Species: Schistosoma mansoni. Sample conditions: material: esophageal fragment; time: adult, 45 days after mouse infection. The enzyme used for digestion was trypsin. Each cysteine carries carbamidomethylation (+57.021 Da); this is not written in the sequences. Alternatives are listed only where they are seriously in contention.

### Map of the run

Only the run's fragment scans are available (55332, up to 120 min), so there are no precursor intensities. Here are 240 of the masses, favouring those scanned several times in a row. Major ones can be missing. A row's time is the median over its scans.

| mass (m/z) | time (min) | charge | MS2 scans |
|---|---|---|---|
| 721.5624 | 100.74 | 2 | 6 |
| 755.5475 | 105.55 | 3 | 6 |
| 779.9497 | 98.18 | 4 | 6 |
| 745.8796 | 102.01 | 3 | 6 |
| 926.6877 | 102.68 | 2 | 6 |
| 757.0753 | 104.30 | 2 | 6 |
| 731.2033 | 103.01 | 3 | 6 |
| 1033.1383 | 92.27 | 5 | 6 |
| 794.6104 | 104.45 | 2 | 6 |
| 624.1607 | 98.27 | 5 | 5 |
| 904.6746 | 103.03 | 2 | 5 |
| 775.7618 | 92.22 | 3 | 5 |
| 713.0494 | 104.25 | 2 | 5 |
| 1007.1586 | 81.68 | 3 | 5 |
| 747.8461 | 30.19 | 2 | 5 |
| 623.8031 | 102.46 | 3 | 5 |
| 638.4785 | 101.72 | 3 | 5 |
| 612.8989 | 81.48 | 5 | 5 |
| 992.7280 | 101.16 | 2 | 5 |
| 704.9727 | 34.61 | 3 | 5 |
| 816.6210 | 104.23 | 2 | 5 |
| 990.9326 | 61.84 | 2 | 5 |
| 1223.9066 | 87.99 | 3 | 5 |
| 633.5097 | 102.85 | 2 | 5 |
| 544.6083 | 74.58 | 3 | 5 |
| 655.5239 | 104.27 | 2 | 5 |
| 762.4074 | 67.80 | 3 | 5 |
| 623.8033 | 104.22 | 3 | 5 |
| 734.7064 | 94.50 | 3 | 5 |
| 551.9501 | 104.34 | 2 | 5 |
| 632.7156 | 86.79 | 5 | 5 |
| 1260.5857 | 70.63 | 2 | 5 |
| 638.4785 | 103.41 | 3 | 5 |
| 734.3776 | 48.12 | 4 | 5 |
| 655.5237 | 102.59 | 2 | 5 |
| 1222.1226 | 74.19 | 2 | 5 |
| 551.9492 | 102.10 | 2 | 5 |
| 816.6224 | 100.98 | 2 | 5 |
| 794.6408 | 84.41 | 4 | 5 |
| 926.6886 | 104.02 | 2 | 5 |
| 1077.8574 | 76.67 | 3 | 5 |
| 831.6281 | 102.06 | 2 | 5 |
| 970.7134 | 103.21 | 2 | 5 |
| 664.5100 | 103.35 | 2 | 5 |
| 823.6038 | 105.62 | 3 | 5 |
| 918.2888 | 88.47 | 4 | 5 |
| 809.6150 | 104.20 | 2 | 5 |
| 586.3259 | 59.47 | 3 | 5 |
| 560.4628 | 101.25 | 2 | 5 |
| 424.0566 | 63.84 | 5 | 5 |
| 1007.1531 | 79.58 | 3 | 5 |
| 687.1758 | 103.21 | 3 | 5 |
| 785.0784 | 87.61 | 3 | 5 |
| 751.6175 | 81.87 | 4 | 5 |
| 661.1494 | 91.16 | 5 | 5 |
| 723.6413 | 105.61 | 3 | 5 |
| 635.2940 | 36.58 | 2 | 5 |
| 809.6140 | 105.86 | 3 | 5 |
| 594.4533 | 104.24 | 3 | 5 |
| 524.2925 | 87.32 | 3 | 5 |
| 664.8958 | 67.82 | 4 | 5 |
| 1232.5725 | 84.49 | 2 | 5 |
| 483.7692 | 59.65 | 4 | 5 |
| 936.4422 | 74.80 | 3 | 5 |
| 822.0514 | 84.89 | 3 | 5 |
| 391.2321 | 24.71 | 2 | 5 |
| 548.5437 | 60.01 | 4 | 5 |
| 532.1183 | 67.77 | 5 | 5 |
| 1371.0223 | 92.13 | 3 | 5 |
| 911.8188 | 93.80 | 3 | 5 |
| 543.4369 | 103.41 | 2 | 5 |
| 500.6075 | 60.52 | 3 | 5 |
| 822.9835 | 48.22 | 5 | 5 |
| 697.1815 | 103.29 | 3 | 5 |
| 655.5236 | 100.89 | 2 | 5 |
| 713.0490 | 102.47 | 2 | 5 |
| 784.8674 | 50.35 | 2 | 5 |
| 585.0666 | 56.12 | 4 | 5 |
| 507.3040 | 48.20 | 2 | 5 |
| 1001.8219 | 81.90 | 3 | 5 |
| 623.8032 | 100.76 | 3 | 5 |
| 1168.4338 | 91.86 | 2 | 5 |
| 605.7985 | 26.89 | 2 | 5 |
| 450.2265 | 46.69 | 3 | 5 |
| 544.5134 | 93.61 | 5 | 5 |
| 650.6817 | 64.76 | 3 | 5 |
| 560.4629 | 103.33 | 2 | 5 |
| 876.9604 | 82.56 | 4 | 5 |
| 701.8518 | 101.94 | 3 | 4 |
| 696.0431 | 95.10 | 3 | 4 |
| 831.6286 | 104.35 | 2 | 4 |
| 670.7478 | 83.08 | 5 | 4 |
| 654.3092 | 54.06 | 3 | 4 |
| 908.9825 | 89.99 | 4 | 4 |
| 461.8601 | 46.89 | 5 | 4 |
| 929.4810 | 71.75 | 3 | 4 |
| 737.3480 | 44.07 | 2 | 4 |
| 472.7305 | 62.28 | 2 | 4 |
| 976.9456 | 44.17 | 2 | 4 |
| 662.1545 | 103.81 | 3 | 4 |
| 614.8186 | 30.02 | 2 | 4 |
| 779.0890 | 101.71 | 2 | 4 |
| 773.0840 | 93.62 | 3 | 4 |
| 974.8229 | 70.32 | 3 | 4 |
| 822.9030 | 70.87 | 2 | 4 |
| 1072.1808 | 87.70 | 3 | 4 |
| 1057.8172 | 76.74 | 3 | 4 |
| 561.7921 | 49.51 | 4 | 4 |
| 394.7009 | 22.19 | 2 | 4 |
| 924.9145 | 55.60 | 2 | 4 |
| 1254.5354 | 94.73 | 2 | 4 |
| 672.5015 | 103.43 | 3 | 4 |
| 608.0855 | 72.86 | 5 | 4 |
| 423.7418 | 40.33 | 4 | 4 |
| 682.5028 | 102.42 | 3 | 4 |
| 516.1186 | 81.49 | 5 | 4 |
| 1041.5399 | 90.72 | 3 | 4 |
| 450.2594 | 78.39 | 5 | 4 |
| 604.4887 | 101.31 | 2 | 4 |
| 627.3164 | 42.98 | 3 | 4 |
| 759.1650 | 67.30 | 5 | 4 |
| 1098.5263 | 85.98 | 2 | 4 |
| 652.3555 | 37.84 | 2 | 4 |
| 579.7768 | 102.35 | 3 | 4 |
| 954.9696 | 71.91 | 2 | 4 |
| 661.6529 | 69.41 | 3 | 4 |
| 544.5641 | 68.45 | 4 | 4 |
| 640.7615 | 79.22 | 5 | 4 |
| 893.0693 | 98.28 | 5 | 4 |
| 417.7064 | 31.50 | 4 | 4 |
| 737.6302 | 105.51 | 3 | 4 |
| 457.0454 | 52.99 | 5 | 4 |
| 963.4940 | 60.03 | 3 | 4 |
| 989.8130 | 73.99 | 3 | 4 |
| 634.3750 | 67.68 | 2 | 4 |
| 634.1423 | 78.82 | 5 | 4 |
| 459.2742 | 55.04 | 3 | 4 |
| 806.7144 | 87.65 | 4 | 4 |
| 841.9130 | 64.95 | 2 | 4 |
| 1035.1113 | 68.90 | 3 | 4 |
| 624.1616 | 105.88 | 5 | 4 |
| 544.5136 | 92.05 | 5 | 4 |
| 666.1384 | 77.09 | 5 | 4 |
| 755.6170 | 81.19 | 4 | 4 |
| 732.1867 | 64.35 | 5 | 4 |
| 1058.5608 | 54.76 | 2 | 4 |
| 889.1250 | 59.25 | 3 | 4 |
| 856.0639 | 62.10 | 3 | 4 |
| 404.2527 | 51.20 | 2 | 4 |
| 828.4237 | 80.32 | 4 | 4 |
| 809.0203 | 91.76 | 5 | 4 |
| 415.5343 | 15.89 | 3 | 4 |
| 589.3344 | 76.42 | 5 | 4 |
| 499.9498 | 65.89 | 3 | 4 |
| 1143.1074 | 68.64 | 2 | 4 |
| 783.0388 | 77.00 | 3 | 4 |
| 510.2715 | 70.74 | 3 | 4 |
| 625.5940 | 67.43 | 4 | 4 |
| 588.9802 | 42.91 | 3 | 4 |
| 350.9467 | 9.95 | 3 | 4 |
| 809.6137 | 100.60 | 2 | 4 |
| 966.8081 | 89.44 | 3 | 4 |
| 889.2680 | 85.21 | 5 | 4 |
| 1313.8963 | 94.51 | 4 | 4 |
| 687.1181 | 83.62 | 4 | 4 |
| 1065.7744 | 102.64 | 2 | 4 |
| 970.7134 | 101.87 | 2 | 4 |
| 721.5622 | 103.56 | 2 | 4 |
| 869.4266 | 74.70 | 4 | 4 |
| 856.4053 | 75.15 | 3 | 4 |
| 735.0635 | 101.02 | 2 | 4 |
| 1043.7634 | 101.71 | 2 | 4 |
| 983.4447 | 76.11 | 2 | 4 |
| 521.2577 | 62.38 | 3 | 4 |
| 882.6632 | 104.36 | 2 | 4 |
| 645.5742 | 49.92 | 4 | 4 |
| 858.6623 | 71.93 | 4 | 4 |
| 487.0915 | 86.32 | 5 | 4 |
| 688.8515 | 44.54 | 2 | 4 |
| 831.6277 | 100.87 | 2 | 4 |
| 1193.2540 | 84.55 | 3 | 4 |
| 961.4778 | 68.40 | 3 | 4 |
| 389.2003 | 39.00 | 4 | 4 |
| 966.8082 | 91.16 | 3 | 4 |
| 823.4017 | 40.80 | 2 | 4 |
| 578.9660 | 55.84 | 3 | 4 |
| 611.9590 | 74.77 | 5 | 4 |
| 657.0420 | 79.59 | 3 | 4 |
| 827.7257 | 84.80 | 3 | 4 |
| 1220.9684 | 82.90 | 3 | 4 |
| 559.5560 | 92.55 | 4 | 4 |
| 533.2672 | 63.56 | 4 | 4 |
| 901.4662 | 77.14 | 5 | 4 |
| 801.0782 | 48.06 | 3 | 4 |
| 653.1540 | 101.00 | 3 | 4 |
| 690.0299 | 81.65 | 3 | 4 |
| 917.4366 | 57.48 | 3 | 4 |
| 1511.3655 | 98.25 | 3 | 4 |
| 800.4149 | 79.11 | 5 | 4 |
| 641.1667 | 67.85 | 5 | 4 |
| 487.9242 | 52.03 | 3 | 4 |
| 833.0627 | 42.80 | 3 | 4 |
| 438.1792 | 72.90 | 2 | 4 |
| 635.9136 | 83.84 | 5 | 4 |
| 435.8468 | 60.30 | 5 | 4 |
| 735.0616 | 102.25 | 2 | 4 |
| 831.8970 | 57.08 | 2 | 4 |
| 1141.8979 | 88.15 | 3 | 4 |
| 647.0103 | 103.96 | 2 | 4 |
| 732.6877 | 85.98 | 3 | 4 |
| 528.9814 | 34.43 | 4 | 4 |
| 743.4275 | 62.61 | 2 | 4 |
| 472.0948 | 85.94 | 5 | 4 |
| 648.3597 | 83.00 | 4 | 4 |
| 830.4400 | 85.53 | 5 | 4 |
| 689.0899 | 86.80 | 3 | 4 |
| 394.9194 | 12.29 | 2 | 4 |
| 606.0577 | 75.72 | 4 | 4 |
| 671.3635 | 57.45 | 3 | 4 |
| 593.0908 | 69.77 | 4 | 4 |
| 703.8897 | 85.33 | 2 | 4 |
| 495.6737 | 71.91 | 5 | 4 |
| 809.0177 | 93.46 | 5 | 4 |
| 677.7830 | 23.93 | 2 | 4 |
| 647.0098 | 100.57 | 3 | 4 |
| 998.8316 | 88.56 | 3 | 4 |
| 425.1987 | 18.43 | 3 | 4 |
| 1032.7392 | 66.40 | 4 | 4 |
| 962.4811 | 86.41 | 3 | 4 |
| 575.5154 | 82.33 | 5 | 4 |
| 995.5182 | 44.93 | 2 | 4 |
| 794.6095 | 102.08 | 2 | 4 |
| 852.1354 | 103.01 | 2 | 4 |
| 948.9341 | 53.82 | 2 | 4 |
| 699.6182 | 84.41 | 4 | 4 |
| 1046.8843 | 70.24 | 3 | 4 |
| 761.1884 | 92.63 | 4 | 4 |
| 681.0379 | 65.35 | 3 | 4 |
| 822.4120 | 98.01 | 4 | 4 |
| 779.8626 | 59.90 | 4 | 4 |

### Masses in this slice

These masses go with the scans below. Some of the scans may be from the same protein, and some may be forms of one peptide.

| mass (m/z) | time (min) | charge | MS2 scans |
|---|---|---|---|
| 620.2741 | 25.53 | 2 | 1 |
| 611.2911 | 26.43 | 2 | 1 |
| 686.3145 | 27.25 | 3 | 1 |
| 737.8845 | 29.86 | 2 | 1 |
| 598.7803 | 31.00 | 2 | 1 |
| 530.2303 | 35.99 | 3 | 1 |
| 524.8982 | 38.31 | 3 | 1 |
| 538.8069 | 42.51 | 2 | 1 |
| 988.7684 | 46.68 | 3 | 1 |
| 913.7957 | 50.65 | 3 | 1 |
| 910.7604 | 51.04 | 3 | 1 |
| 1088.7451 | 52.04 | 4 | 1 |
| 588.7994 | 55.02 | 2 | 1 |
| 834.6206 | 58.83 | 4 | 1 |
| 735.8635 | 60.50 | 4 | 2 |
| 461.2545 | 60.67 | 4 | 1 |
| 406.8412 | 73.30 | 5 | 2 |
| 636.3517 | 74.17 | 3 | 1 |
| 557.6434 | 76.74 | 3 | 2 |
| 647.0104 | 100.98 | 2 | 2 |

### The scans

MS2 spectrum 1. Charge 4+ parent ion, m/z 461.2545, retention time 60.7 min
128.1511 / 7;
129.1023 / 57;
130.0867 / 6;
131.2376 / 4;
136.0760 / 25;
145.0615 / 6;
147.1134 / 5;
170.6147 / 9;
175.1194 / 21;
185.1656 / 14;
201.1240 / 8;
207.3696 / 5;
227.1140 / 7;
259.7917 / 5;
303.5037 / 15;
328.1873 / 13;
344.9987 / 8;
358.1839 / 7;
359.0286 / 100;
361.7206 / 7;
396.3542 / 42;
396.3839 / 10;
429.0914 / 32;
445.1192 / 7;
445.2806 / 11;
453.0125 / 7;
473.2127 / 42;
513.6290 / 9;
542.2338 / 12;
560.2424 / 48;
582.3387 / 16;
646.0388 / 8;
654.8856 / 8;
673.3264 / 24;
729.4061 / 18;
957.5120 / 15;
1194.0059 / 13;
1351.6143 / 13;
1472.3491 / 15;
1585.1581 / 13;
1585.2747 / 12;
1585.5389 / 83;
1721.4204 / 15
Peptide: SRNDSIIVDLFHGQLK (99%)
Protein: Ubiquitin carboxyl-terminal hydrolase (A0A3Q0KLB4)
Fragment ions: 147.11: y1+, 445.28: y4+, 582.34: y5+, 729.41: y6+, 957.51: y8+, 358.18: b3+, 473.21: b4+, 560.24: b5+, 673.33: b6+, 129.10: y1-H2O+, 130.09: y1-NH3+, 227.11: b2-NH3+, 542.23: b5-H2O+, 328.19: internal-IVD

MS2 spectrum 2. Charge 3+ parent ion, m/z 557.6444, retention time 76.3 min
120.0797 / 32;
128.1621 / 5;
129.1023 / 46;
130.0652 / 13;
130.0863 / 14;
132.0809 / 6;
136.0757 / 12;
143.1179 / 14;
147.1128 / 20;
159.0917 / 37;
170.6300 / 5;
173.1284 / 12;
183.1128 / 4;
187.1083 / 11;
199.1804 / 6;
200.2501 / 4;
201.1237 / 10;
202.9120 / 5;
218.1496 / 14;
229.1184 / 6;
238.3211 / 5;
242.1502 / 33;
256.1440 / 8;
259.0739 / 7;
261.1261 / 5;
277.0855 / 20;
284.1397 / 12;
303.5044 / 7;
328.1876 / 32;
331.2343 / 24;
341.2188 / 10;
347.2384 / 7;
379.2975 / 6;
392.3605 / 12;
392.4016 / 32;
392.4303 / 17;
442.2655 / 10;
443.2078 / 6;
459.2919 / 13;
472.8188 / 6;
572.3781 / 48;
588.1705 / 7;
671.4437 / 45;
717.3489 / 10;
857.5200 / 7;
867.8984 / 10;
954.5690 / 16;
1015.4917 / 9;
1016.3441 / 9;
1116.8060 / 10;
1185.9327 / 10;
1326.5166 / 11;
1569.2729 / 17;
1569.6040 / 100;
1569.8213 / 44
Peptide: VDLLM[Oxidation]EPWVLQIAK (99%)
Protein: Aldo-keto reductase, putative (G4LXS0)
Fragment ions: 147.11: y1+, 218.15: y2+, 331.23: y3+, 459.29: y4+, 572.38: y5+, 671.44: y6+, 857.52: y7+, 954.57: y8+, 328.19: b3+, 717.35: b6+, 129.10: y1-H2O+, 130.09: y1-NH3+, 201.12: y2-NH3+, 442.27: y4-NH3+, 187.11: a2+, 341.22: internal-VLQ, 159.09: Imm-W

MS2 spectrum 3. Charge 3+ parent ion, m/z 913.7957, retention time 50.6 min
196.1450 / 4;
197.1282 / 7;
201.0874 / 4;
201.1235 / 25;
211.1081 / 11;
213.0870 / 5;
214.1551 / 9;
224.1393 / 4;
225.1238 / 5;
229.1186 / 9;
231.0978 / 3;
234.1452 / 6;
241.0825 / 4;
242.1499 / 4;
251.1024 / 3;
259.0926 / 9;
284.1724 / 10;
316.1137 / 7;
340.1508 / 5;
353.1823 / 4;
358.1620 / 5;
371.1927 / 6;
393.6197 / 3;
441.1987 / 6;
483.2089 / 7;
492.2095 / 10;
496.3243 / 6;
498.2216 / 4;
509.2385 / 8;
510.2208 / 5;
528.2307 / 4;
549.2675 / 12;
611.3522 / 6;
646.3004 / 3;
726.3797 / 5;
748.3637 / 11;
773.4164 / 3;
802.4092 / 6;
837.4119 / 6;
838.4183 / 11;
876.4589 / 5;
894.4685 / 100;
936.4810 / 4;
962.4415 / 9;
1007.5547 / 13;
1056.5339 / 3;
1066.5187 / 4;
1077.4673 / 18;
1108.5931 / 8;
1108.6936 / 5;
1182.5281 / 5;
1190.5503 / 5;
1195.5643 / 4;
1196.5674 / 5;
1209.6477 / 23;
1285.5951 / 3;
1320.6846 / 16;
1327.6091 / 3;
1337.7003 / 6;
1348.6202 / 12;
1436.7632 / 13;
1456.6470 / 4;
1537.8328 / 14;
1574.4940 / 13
Peptide: EVETSVENNTVTVQTTLPADDVLHK (99%)
Protein: Copper transport protein ATOX1 (G4VGF2)
Fragment ions: 284.17: y2+, 496.32: y4+, 611.35: y5+, 726.38: y6+, 894.47: y8+, 1007.55: y9+, 1108.59: y10+, 1209.65: y11+, 1337.70: y12+, 1537.83: y14+, 229.12: b2+, 358.16: b3+, 876.46: y8-H2O+, 1320.68: y12-NH3+, 211.11: b2-H2O+, 340.15: b3-H2O+, 441.20: b4-H2O+, 528.23: b5-H2O+, 1285.60: b12-H2O+, 201.12: a2+, 213.09: internal-ET-H2O, 231.10: internal-ET, 498.22: internal-PADDV
Apparently also in the isolation window: QLEEMEEVSQITM[Oxidation]NK, charge 2, m/z 912.92; its peaks: 242.15: b2+, 371.19: b3+, 509.24: y4+, 837.41: y7+, 936.48: y8+

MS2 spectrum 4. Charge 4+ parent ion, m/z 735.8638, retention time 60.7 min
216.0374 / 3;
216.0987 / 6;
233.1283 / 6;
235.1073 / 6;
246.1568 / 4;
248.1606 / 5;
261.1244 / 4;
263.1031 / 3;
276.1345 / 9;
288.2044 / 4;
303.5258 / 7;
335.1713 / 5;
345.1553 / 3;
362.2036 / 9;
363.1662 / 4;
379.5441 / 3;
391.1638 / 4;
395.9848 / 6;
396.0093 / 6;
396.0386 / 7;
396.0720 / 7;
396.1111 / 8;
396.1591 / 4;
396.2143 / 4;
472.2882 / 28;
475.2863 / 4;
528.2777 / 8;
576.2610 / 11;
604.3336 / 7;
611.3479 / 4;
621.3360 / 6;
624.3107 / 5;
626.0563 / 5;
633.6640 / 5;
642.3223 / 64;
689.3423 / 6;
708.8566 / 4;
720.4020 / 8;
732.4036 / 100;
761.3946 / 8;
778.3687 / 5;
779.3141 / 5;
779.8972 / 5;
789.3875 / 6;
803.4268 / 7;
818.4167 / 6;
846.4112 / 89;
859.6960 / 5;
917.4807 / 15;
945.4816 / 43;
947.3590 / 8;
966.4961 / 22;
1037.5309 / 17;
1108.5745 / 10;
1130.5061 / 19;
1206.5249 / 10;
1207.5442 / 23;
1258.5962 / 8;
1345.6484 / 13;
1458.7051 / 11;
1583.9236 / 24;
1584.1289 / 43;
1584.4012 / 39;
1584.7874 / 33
Peptide: RIEENFGVFDFQLSKEEMHELNTK (99%)
Protein: Aldo-keto reductase, putative (G4LXS0)
Fragment ions: 248.16: y2+, 362.20: y3+, 475.29: y4+, 604.33: y5+, 1130.51: y9+, 1258.60: y10+, 1345.65: y11+, 1458.71: y12+, 528.28: b4+, 642.32: b5+, 789.39: b6+, 846.41: b7+, 945.48: b8+, 624.31: b5-H2O+, 761.39: a6+, 818.42: a7+, 917.48: a8+, 391.16: internal-ENF

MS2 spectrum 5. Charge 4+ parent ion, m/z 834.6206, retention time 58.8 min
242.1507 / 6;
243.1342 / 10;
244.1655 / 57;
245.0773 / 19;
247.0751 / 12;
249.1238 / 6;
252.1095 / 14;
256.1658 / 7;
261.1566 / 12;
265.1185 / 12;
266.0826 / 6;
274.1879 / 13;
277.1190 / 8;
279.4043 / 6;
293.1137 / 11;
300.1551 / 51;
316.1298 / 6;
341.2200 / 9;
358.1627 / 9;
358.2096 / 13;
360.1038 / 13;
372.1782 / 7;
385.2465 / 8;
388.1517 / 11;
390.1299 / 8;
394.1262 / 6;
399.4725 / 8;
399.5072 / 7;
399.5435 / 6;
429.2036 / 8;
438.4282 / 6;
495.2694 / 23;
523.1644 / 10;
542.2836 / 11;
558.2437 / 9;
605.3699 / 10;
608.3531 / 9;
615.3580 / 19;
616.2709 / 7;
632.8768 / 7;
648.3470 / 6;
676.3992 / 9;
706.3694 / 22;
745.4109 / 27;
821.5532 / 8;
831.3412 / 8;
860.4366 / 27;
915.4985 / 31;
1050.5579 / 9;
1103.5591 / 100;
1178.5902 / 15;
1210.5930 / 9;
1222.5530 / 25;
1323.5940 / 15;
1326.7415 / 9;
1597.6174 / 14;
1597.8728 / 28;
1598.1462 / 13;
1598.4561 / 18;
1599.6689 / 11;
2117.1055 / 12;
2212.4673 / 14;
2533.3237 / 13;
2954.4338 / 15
Peptide: LADLEEFEDENYEYDDELGSVDHIHNPK (90%)
Protein: Cadherin domain-containing protein (A0A5K4EDH1)
Fragment ions: 244.17: y2+, 358.21: y3+, 495.27: y4+, 608.35: y5+, 745.41: y6+, 860.44: y7+, 1103.56: y10+, 300.16: b3+, 542.28: b5+, 358.16: internal-DLE, 360.10: internal-DDE, 372.18: internal-LEE, 394.13: internal-YDD, 523.16: internal-EYDD

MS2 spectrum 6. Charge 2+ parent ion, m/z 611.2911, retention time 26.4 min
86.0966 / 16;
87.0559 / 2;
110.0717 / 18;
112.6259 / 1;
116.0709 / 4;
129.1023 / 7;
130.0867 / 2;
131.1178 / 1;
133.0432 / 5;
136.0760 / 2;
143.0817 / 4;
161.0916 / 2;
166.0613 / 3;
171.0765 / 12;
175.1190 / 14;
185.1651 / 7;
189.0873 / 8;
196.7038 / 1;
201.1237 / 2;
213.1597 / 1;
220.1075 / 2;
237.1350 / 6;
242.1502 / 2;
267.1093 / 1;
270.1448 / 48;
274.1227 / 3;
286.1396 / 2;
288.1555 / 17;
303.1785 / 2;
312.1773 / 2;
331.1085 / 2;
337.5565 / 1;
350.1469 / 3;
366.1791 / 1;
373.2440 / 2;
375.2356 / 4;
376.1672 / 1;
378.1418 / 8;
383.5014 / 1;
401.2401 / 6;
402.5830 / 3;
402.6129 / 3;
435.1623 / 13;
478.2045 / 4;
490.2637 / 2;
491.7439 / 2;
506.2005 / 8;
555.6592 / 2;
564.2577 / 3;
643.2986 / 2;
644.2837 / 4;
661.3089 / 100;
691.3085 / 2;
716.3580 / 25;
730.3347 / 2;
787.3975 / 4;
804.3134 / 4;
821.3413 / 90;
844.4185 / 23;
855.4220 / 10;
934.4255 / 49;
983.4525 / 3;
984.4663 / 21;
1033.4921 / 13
Peptide: STVICPTCQR (99%)
Protein: Ubiquitin carboxyl-terminal hydrolase (A0A3Q0KLB4)
Fragment ions: 175.12: y1+, 303.18: y2+, 564.26: y4+, 661.31: y5+, 821.34: y6+, 934.43: y7+, 1033.49: y8+, 189.09: b2+, 288.16: b3+, 401.24: b4+, 643.30: y5-H2O+, 644.28: y5-NH3+, 804.31: y6-NH3+, 171.08: b2-H2O+, 270.14: b3-H2O+, 161.09: a2+, 373.24: a4+, 185.17: internal-VI-CO, 201.12: internal-TV, 213.16: internal-VI, 274.12: internal-IC, 86.10: Imm-L/I, 133.04: Imm-C(cam)

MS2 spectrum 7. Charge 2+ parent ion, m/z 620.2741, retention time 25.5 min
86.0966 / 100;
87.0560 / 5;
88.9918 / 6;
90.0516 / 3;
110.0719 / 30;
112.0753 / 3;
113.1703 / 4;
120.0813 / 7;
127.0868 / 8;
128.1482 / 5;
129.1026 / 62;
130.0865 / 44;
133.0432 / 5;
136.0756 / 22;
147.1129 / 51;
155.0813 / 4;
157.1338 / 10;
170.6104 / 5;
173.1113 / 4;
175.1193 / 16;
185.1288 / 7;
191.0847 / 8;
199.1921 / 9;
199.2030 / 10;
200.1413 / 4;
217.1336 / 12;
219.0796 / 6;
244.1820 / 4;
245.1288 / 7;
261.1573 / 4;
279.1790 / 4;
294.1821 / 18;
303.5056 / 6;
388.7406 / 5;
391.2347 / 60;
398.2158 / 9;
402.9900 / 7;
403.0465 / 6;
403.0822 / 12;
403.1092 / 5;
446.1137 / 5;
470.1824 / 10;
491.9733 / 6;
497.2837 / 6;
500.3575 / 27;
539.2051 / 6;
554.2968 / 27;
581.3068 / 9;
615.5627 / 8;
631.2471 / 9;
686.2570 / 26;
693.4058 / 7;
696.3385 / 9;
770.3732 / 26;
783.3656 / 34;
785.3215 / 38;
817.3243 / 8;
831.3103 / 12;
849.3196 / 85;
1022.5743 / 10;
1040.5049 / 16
Peptide: M[Oxidation]ANHSEYPFK (90%)
Protein: Aldo-keto reductase, putative (G4LXS0)
Fragment ions: 147.11: y1+, 294.18: y2+, 391.23: y3+, 554.30: y4+, 770.37: y6+, 219.08: b2+, 470.18: b4+, 686.26: b6+, 849.32: b7+, 129.10: y1-H2O+, 130.09: y1-NH3+, 155.08: b2-CH4SO+, 539.21: b5-H2O+, 785.32: b7-CH4SO+, 831.31: b7-H2O+, 191.08: a2+, 217.13: internal-PF-CO, 245.13: internal-PF, 87.06: Imm-N, 110.07: Imm-H, 120.08: Imm-F, 136.08: Imm-Y

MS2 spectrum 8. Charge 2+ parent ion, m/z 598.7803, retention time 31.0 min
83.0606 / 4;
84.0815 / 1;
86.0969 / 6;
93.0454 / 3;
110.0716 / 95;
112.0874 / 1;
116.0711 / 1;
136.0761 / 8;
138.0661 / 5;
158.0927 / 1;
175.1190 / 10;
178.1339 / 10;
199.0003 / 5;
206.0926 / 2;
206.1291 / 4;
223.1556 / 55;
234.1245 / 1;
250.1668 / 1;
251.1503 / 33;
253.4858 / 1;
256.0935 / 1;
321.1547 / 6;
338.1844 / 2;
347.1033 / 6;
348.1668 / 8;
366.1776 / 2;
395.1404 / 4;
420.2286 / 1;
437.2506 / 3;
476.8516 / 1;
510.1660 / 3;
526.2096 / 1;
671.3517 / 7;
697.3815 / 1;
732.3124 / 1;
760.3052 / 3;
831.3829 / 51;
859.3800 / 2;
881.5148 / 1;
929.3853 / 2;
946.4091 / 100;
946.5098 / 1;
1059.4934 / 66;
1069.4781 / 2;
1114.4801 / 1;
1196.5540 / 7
Peptide: HLDCAYVYR (99%)
Protein: Aldo-keto reductase, putative (G4LXS0)
Fragment ions: 175.12: y1+, 338.18: y2+, 437.25: y3+, 671.35: y5+, 831.38: y6+, 946.41: y7+, 1059.49: y8+, 251.15: b2+, 366.18: b3+, 526.21: b4+, 760.31: b6+, 859.38: b7+, 158.09: y1-NH3+, 321.15: y2-NH3+, 420.23: y3-NH3+, 929.39: y7-NH3+, 348.17: b3-H2O+, 223.16: a2+, 732.31: a6+, 1196.55: p+, 347.10: internal-DCA, 395.14: internal-CAY, 510.17: internal-DCAY, 86.10: Imm-L/I, 110.07: Imm-H, 112.09: Imm-R-NH3, 136.08: Imm-Y

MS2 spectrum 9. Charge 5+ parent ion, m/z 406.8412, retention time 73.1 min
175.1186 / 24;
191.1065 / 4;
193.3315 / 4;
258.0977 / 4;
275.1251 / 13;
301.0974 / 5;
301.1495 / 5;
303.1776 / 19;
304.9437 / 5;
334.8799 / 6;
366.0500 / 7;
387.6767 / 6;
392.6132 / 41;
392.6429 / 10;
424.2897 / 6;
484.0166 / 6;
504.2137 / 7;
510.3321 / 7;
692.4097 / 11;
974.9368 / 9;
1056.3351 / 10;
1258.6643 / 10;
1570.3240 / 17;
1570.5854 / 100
Peptide: HHGKTPAQVLLRYLIQR (90%)
Protein: Aldo-keto reductase, putative (G4LXS0)
Fragment ions: 175.12: y1+, 303.18: y2+, 692.41: y5+, 275.13: b2+

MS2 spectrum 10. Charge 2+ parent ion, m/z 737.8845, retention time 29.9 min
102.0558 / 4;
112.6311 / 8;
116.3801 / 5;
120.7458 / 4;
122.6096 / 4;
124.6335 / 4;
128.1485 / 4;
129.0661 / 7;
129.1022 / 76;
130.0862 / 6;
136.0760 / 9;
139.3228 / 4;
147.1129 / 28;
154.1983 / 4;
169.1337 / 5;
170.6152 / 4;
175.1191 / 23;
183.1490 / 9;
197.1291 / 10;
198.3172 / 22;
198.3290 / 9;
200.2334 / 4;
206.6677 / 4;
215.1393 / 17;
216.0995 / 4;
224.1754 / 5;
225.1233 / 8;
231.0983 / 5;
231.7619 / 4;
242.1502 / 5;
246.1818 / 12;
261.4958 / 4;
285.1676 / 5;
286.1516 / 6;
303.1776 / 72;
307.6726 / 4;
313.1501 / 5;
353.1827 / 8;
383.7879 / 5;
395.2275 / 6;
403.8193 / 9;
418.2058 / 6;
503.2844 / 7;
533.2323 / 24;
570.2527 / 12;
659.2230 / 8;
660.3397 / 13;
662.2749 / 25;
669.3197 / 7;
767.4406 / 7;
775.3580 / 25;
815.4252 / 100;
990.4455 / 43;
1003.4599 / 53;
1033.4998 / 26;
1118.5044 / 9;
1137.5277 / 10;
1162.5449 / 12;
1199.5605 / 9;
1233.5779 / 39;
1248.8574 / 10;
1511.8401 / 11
Peptide: KLAESMPGASGAEVK (99%)
Protein: 26S proteasome regulatory subunit 8 (A0A3Q0KKA3)
Fragment ions: 147.11: y1+, 246.18: y2+, 503.28: y5+, 815.43: y9+, 1033.50: y11+, 1162.54: y12+, 1233.58: y13+, 660.34: b6+, 129.10: y1-H2O+, 130.09: y1-NH3+, 224.18: b2-H2O+, 216.10: internal-GAS, 313.15: internal-PGAS, 102.06: Imm-E

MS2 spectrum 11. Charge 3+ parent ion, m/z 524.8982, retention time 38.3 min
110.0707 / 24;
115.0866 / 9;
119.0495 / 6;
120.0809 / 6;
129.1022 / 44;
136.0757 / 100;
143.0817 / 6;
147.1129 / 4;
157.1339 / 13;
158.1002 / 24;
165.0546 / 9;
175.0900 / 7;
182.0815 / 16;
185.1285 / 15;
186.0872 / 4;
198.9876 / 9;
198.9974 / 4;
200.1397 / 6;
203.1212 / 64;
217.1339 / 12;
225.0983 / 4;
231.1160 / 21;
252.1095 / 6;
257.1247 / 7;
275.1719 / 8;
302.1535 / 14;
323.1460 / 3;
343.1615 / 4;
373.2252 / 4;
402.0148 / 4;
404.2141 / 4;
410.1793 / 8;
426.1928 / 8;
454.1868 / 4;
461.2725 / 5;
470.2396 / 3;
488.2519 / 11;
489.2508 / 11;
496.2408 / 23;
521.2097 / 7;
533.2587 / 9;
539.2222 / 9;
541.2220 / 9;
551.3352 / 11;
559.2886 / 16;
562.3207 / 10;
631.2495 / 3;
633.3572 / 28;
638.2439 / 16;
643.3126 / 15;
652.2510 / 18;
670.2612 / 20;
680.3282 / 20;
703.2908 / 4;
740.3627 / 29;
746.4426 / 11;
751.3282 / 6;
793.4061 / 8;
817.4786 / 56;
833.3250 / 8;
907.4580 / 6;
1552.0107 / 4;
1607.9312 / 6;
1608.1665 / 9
Peptide: MANHSEYPFKDAY (99%)
Protein: Aldo-keto reductase, putative (G4LXS0)
Fragment ions: 182.08: y1+, 496.24: y4+, 643.31: y5+, 740.36: y6+, 454.19: b4+, 541.22: b5+, 670.26: b6+, 833.33: b7+, 539.22: b9++, 652.25: b6-H2O+, 175.09: a2+, 426.19: a4+, 323.15: internal-ANH, 373.23: internal-PFK, 410.18: internal-ANHS, 488.25: internal-PFKD, 559.29: internal-PFKDA, 110.07: Imm-H, 120.08: Imm-F, 136.08: Imm-Y
Apparently also in the isolation window: AANLFEEAGK, charge 2, m/z 525.27; its peaks: 143.08: b2+, 147.11: y1+, 257.12: b3+, 275.17: y3+, 404.21: y4+, 533.26: y5+, 680.33: y6+, 793.41: y7+, 907.46: y8+

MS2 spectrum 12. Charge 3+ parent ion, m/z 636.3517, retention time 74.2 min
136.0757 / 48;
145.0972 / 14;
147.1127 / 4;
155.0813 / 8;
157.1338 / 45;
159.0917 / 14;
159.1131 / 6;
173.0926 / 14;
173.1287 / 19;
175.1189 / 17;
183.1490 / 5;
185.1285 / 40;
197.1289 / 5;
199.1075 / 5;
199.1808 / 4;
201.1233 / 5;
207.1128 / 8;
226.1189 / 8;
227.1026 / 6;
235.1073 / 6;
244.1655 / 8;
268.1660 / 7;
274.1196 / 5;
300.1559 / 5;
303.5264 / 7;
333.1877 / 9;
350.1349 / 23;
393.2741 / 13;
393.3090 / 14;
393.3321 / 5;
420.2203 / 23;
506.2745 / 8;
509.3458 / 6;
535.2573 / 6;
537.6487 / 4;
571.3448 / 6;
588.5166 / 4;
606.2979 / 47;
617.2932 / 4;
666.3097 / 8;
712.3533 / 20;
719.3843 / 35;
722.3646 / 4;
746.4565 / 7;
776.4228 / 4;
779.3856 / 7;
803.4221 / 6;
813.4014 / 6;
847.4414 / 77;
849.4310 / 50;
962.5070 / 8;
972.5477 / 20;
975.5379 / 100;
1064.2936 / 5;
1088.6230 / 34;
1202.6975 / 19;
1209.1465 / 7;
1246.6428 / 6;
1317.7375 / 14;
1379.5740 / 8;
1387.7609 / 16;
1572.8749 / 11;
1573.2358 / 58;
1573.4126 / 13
Peptide: IATAYADLIKQLWSGTR (99%)
Protein: Ubiquitin carboxyl-terminal hydrolase (A0A3Q0KLB4)
Fragment ions: 175.12: y1+, 333.19: y3+, 420.22: y4+, 606.30: y5+, 719.38: y6+, 847.44: y7+, 975.54: y8+, 1088.62: y9+, 1387.76: y12+, 185.13: b2+, 268.17: b3-H2O+, 157.13: a2+, 145.10: internal-AT-CO, 155.08: internal-AT-H2O, 173.09: internal-AT, 207.11: internal-AY-CO, 235.11: internal-AY, 274.12: internal-WS, 300.16: internal-ADL, 350.13: internal-YAD, 136.08: Imm-Y, 159.09: Imm-W

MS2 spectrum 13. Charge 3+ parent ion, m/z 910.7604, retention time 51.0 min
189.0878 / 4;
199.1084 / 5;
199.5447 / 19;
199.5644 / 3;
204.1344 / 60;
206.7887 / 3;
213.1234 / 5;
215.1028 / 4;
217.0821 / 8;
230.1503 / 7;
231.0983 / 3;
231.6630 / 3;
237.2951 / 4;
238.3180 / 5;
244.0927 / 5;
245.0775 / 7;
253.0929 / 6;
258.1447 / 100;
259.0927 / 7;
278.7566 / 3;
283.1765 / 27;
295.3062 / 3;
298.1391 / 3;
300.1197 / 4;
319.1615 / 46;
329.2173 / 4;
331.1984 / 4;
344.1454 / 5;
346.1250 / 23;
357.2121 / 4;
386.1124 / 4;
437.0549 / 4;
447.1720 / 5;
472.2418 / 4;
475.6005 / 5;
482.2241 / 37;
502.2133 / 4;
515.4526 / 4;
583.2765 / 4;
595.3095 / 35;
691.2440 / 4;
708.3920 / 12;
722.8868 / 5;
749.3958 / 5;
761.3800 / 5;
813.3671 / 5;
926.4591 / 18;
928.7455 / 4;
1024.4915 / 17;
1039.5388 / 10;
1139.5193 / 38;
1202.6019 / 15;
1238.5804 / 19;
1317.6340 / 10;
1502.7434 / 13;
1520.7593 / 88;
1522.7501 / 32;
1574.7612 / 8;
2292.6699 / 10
Peptide: SGIVDETSEEYPGKVDNSDILYDGK (99%)
Protein: Ubiquitin carboxyl-terminal hydrolase (A0A3Q0KLB4)
Fragment ions: 204.13: y2+, 319.16: y3+, 482.22: y4+, 595.31: y5+, 708.39: y6+, 1024.49: y9+, 1139.52: y10+, 1238.58: y11+, 1520.76: y14+, 258.14: b3+, 357.21: b4+, 472.24: b5+, 1502.74: y14-H2O+, 583.28: b6-H2O+, 230.15: a3+, 329.22: a4+, 189.09: internal-TS, 215.10: internal-VD, 217.08: internal-SE, 231.10: internal-ET, 245.08: internal-DE, 259.09: internal-EE, 283.18: internal-PGK, 344.15: internal-VDE, 346.13: internal-DET, 447.17: internal-ETSE

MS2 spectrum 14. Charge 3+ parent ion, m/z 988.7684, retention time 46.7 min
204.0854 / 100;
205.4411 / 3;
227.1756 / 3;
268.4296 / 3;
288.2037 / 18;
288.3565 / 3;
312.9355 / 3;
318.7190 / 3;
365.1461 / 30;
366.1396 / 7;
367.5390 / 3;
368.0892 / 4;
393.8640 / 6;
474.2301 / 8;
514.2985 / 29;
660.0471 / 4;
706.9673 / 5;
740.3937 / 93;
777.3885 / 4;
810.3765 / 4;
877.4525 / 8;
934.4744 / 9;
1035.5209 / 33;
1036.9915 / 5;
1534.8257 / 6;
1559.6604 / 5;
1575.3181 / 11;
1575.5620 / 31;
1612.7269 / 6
Peptide: NYRSKAGDSDEEQSQESESLYDEAVK (55%)
Protein: GCFC domain-containing protein (A0A5K4F1I6), if the peptide is right
Fragment ions: 1612.73: y14+, 777.39: b7+

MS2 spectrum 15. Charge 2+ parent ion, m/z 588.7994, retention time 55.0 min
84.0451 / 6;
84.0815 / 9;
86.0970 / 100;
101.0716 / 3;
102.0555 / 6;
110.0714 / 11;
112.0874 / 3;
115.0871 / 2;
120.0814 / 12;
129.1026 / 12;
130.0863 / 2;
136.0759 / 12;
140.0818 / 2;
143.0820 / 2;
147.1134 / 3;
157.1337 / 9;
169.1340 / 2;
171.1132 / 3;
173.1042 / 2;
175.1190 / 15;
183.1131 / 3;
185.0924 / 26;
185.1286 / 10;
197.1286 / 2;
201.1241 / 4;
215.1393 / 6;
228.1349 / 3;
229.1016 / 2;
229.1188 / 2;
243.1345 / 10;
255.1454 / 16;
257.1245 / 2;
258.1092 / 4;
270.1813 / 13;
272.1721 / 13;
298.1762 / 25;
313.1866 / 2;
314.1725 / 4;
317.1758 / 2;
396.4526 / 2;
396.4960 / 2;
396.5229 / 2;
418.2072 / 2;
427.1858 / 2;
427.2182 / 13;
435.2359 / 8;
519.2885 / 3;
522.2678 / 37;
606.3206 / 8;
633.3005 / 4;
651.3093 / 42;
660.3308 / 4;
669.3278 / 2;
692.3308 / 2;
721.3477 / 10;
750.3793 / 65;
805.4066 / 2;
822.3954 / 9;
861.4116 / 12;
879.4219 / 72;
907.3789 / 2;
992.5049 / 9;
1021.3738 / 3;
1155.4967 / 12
Peptide: [Acetyl]-AALEVESYPR (99%)
Protein: 26S proteasome regulatory subunit 8 (A0A3Q0KKA3)
Fragment ions: 175.12: y1+, 272.17: y2+, 435.24: y3+, 522.27: y4+, 651.31: y5+, 750.38: y6+, 879.42: y7+, 992.50: y8+, 185.09: b2+, 298.18: b3+, 427.22: b4+, 255.15: y2-NH3+, 418.21: y3-NH3+, 633.30: y5-H2O+, 861.41: y7-H2O+, 270.18: a3+, 157.13: internal-AL-CO, 185.13: internal-AL, 201.12: internal-EV-CO, 215.14: internal-LE-CO, 229.12: internal-EV, 243.13: internal-LE, 314.17: internal-ALE, 84.05: Imm-E-H2O, 86.10: Imm-L/I, 102.06: Imm-E, 112.09: Imm-R-NH3, 136.08: Imm-Y

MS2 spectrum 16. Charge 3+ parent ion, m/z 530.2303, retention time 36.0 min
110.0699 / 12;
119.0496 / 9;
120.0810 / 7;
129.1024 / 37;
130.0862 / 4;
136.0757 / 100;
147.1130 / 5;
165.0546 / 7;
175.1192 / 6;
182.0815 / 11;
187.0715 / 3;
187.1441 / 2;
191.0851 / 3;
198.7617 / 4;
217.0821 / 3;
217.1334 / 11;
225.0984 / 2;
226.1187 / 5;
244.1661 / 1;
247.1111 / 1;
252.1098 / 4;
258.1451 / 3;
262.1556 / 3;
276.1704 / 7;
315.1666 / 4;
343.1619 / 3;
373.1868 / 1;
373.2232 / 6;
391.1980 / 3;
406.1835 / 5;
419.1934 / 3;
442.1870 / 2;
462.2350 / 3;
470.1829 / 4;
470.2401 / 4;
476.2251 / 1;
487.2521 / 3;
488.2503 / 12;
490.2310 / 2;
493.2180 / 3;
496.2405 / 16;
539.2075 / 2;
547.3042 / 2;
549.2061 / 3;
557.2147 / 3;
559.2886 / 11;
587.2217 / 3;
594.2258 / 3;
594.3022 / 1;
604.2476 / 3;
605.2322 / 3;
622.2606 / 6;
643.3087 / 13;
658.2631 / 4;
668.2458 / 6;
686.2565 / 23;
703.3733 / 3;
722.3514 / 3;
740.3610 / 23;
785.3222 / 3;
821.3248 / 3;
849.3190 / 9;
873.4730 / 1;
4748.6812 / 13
Compared with scan 11, this peptide measures about 16.00 Da heavier. The peaks in common include scan 11's y1+, y4+, y5+ and y6+. Shifted by that mass: scan 11's b4+ to 470.18, b5+ to 557.21, b6+ to 686.26, b7+ to 849.32.
Peptide: M[Oxidation]ANHSEYPFKDAY (99%)
Protein: Aldo-keto reductase, putative (G4LXS0)
Fragment ions: 182.08: y1+, 496.24: y4+, 643.31: y5+, 740.36: y6+, 470.18: b4+, 557.21: b5+, 686.26: b6+, 849.32: b7+, 722.35: y6-H2O+, 406.18: b4-CH4SO+, 493.22: b5-CH4SO+, 539.21: b5-H2O+, 622.26: b6-CH4SO+, 668.25: b6-H2O+, 785.32: b7-CH4SO+, 191.09: a2+, 442.19: a4+, 658.26: a6+, 821.32: a7+, 187.07: internal-DA, 217.08: internal-SE, 225.10: internal-HS, 252.11: internal-NH, 276.17: internal-FK, 315.17: internal-KDA, 373.22: internal-PFK, 391.20: internal-FKD, 462.24: internal-FKDA, 488.25: internal-PFKD, 559.29: internal-PFKDA, 110.07: Imm-H, 120.08: Imm-F, 136.08: Imm-Y

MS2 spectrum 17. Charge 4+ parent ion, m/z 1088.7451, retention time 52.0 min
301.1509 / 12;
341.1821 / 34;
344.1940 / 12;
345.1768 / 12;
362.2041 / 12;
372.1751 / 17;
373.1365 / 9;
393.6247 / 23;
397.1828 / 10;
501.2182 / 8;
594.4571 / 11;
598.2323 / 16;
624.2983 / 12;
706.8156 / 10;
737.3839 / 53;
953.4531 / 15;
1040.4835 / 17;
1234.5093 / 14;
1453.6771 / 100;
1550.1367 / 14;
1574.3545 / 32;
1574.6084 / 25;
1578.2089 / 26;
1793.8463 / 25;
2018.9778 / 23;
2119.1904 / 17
Peptide: LEEENANNSVVSCSLSDFHSNPQPDKPNTTSTDLFDQSK (90%)
Protein: Ubiquitin carboxyl-terminal hydrolase (A0A3Q0KLB4)
Fragment ions: 362.20: y3+, 624.30: y5+, 737.38: y6+, 953.45: y8+, 1040.48: y9+, 1453.68: y13+, 1793.85: y16+, 2018.98: y18+, 372.18: b3+, 501.22: b4+, 344.19: y3-H2O+, 345.18: y3-NH3+, 598.23: b5-NH3+, 301.15: internal-NSV, 341.18: internal-PDK, 373.14: internal-EEN

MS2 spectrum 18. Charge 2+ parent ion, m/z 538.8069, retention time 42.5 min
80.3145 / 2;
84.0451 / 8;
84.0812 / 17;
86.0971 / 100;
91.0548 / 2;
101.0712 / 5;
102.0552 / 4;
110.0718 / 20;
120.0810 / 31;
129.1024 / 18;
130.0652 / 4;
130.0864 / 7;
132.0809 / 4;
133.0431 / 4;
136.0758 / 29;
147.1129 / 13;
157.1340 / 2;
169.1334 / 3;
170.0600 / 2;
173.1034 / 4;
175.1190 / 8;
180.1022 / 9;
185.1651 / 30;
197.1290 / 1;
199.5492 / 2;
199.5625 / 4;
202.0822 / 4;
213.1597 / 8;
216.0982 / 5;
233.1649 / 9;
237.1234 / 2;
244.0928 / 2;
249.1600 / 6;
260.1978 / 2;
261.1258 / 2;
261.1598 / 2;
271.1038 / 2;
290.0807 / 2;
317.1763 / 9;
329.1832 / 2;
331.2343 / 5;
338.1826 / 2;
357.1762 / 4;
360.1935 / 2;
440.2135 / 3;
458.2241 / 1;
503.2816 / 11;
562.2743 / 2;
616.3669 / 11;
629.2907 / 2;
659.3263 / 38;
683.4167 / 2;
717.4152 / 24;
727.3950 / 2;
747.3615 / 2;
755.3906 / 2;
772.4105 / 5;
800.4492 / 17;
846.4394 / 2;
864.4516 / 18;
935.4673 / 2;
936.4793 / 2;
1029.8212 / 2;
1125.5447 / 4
Peptide: VLM[Oxidation]TLGDAIK (99%)
Protein: Copper transport protein ATOX1 (G4VGF2)
Fragment ions: 147.11: y1+, 260.20: y2+, 331.23: y3+, 503.28: y5+, 616.37: y6+, 717.42: y7+, 864.45: y8+, 213.16: b2+, 360.19: b3+, 129.10: y1-H2O+, 130.09: y1-NH3+, 800.45: y8-CH4SO+, 846.44: y8-H2O+, 185.17: a2+, 244.09: internal-GDA, 261.13: internal-LM[Oxidation], 357.18: internal-LGDA, 84.08: Imm-K-NH3, 86.10: Imm-L/I

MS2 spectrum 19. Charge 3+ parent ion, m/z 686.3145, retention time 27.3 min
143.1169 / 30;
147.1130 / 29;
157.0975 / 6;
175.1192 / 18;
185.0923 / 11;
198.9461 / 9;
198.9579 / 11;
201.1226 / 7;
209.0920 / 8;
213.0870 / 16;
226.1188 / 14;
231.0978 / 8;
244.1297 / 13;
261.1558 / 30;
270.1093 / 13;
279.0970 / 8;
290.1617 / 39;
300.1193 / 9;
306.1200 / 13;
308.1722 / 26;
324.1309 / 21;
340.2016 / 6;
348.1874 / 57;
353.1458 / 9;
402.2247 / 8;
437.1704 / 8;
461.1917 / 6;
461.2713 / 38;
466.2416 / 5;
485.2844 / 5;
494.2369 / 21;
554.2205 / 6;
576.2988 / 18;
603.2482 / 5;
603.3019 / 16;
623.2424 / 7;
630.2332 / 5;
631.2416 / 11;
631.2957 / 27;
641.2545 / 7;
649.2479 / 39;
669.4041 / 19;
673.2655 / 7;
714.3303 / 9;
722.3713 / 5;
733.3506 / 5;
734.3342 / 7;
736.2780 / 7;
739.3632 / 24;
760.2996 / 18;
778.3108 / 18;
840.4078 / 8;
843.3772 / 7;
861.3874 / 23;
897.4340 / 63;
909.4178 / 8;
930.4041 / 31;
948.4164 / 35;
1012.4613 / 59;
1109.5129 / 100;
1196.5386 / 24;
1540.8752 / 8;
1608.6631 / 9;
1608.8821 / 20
Peptide: GLHGEHTESPDGTYDISNK (75%)
Fragment ions: 147.11: y1+, 261.16: y2+, 348.19: y3+, 461.27: y4+, 576.30: y5+, 739.36: y6+, 840.41: y7+, 897.43: y8+, 1012.46: y9+, 1109.51: y10+, 1196.54: y11+, 308.17: b3+, 494.24: b5+, 631.30: b6+, 861.39: b8+, 948.42: b9+, 244.13: y2-NH3+, 290.16: b3-H2O+, 714.33: b7-H2O+, 843.38: b8-H2O+, 930.40: b9-H2O+, 143.12: a2+, 466.24: a5+, 603.30: a6+, 157.10: internal-SP-CO, 185.09: internal-SP, 201.12: internal-IS, 213.09: internal-PD, 231.10: internal-TE, 270.11: internal-PDG, 279.10: internal-YD, 300.12: internal-SPD, 306.12: internal-HGE-H2O, 324.13: internal-HGE, 437.17: internal-DGTY, 461.19: internal-HGEH, 649.25: internal-PDGTYD

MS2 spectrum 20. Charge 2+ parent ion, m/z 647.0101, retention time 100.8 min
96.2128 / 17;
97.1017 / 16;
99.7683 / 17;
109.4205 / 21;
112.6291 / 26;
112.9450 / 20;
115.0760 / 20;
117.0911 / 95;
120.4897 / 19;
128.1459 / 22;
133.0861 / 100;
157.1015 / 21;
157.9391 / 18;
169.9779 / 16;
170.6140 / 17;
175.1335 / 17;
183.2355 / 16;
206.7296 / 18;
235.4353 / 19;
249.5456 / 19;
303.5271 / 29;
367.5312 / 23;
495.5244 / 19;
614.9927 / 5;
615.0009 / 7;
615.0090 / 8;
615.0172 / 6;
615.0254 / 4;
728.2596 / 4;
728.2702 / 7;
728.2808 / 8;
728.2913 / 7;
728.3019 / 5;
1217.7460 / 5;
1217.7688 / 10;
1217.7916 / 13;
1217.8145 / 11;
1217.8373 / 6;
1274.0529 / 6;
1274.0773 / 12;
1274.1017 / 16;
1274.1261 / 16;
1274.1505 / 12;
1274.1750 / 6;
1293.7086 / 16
Peptide: unassigned

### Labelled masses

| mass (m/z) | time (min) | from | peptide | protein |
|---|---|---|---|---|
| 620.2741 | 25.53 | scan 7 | M[Oxidation]ANHSEYPFK | Aldo-keto reductase, putative (G4LXS0) |
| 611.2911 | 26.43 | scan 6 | STVICPTCQR | Ubiquitin carboxyl-terminal hydrolase (A0A3Q0KLB4) |
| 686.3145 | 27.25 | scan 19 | GLHGEHTESPDGTYDISNK (uncertain) | - |
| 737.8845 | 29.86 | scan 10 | KLAESMPGASGAEVK | 26S proteasome regulatory subunit 8 (A0A3Q0KKA3) |
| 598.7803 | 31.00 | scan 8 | HLDCAYVYR | Aldo-keto reductase, putative (G4LXS0) |
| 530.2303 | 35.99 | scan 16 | M[Oxidation]ANHSEYPFKDAY | Aldo-keto reductase, putative (G4LXS0) |
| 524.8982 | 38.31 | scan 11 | MANHSEYPFKDAY | Aldo-keto reductase, putative (G4LXS0) |
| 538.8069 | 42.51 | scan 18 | VLM[Oxidation]TLGDAIK | Copper transport protein ATOX1 (G4VGF2) |
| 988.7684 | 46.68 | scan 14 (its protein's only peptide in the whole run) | NYRSKAGDSDEEQSQESESLYDEAVK (uncertain) | GCFC domain-containing protein (A0A5K4F1I6), if the peptide is right (rests on one peptide) |
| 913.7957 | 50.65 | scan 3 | EVETSVENNTVTVQTTLPADDVLHK | Copper transport protein ATOX1 (G4VGF2) |
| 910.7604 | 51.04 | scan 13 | SGIVDETSEEYPGKVDNSDILYDGK | Ubiquitin carboxyl-terminal hydrolase (A0A3Q0KLB4) |
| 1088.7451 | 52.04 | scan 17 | LEEENANNSVVSCSLSDFHSNPQPDKPNTTSTDLFDQSK | Ubiquitin carboxyl-terminal hydrolase (A0A3Q0KLB4) |
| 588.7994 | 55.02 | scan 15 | [Acetyl]-AALEVESYPR | 26S proteasome regulatory subunit 8 (A0A3Q0KKA3) |
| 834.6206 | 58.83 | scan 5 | LADLEEFEDENYEYDDELGSVDHIHNPK | Cadherin domain-containing protein (A0A5K4EDH1) |
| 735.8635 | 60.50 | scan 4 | RIEENFGVFDFQLSKEEMHELNTK | Aldo-keto reductase, putative (G4LXS0) |
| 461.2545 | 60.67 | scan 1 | SRNDSIIVDLFHGQLK | Ubiquitin carboxyl-terminal hydrolase (A0A3Q0KLB4) |
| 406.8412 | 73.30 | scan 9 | HHGKTPAQVLLRYLIQR | Aldo-keto reductase, putative (G4LXS0) |
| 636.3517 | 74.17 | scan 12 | IATAYADLIKQLWSGTR | Ubiquitin carboxyl-terminal hydrolase (A0A3Q0KLB4) |
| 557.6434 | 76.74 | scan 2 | VDLLM[Oxidation]EPWVLQIAK | Aldo-keto reductase, putative (G4LXS0) |
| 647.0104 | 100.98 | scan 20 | unlabelled | - |

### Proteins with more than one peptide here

- Scans 1, 6, 12, 13 and 17: 5 peptides of Ubiquitin carboxyl-terminal hydrolase (A0A3Q0KLB4). These scans cover residues 54-78, 309-325, 399-424 and 586-624 of its 918 residues.
- Scans 2, 4, 7, 8, 9, 11 and 16: 6 peptides of Aldo-keto reductase, putative (G4LXS0). These scans cover residues 41-49, 220-250, 263-286 and 298-310 of its 310 residues.
- Scans 3 and 18: 2 peptides of Copper transport protein ATOX1 (G4VGF2). These scans cover residues 26-60 of its 73 residues.
- Scans 10 and 15: 2 peptides of 26S proteasome regulatory subunit 8 (A0A3Q0KKA3). These scans cover residues 2-11 and 370-384 of its 430 residues.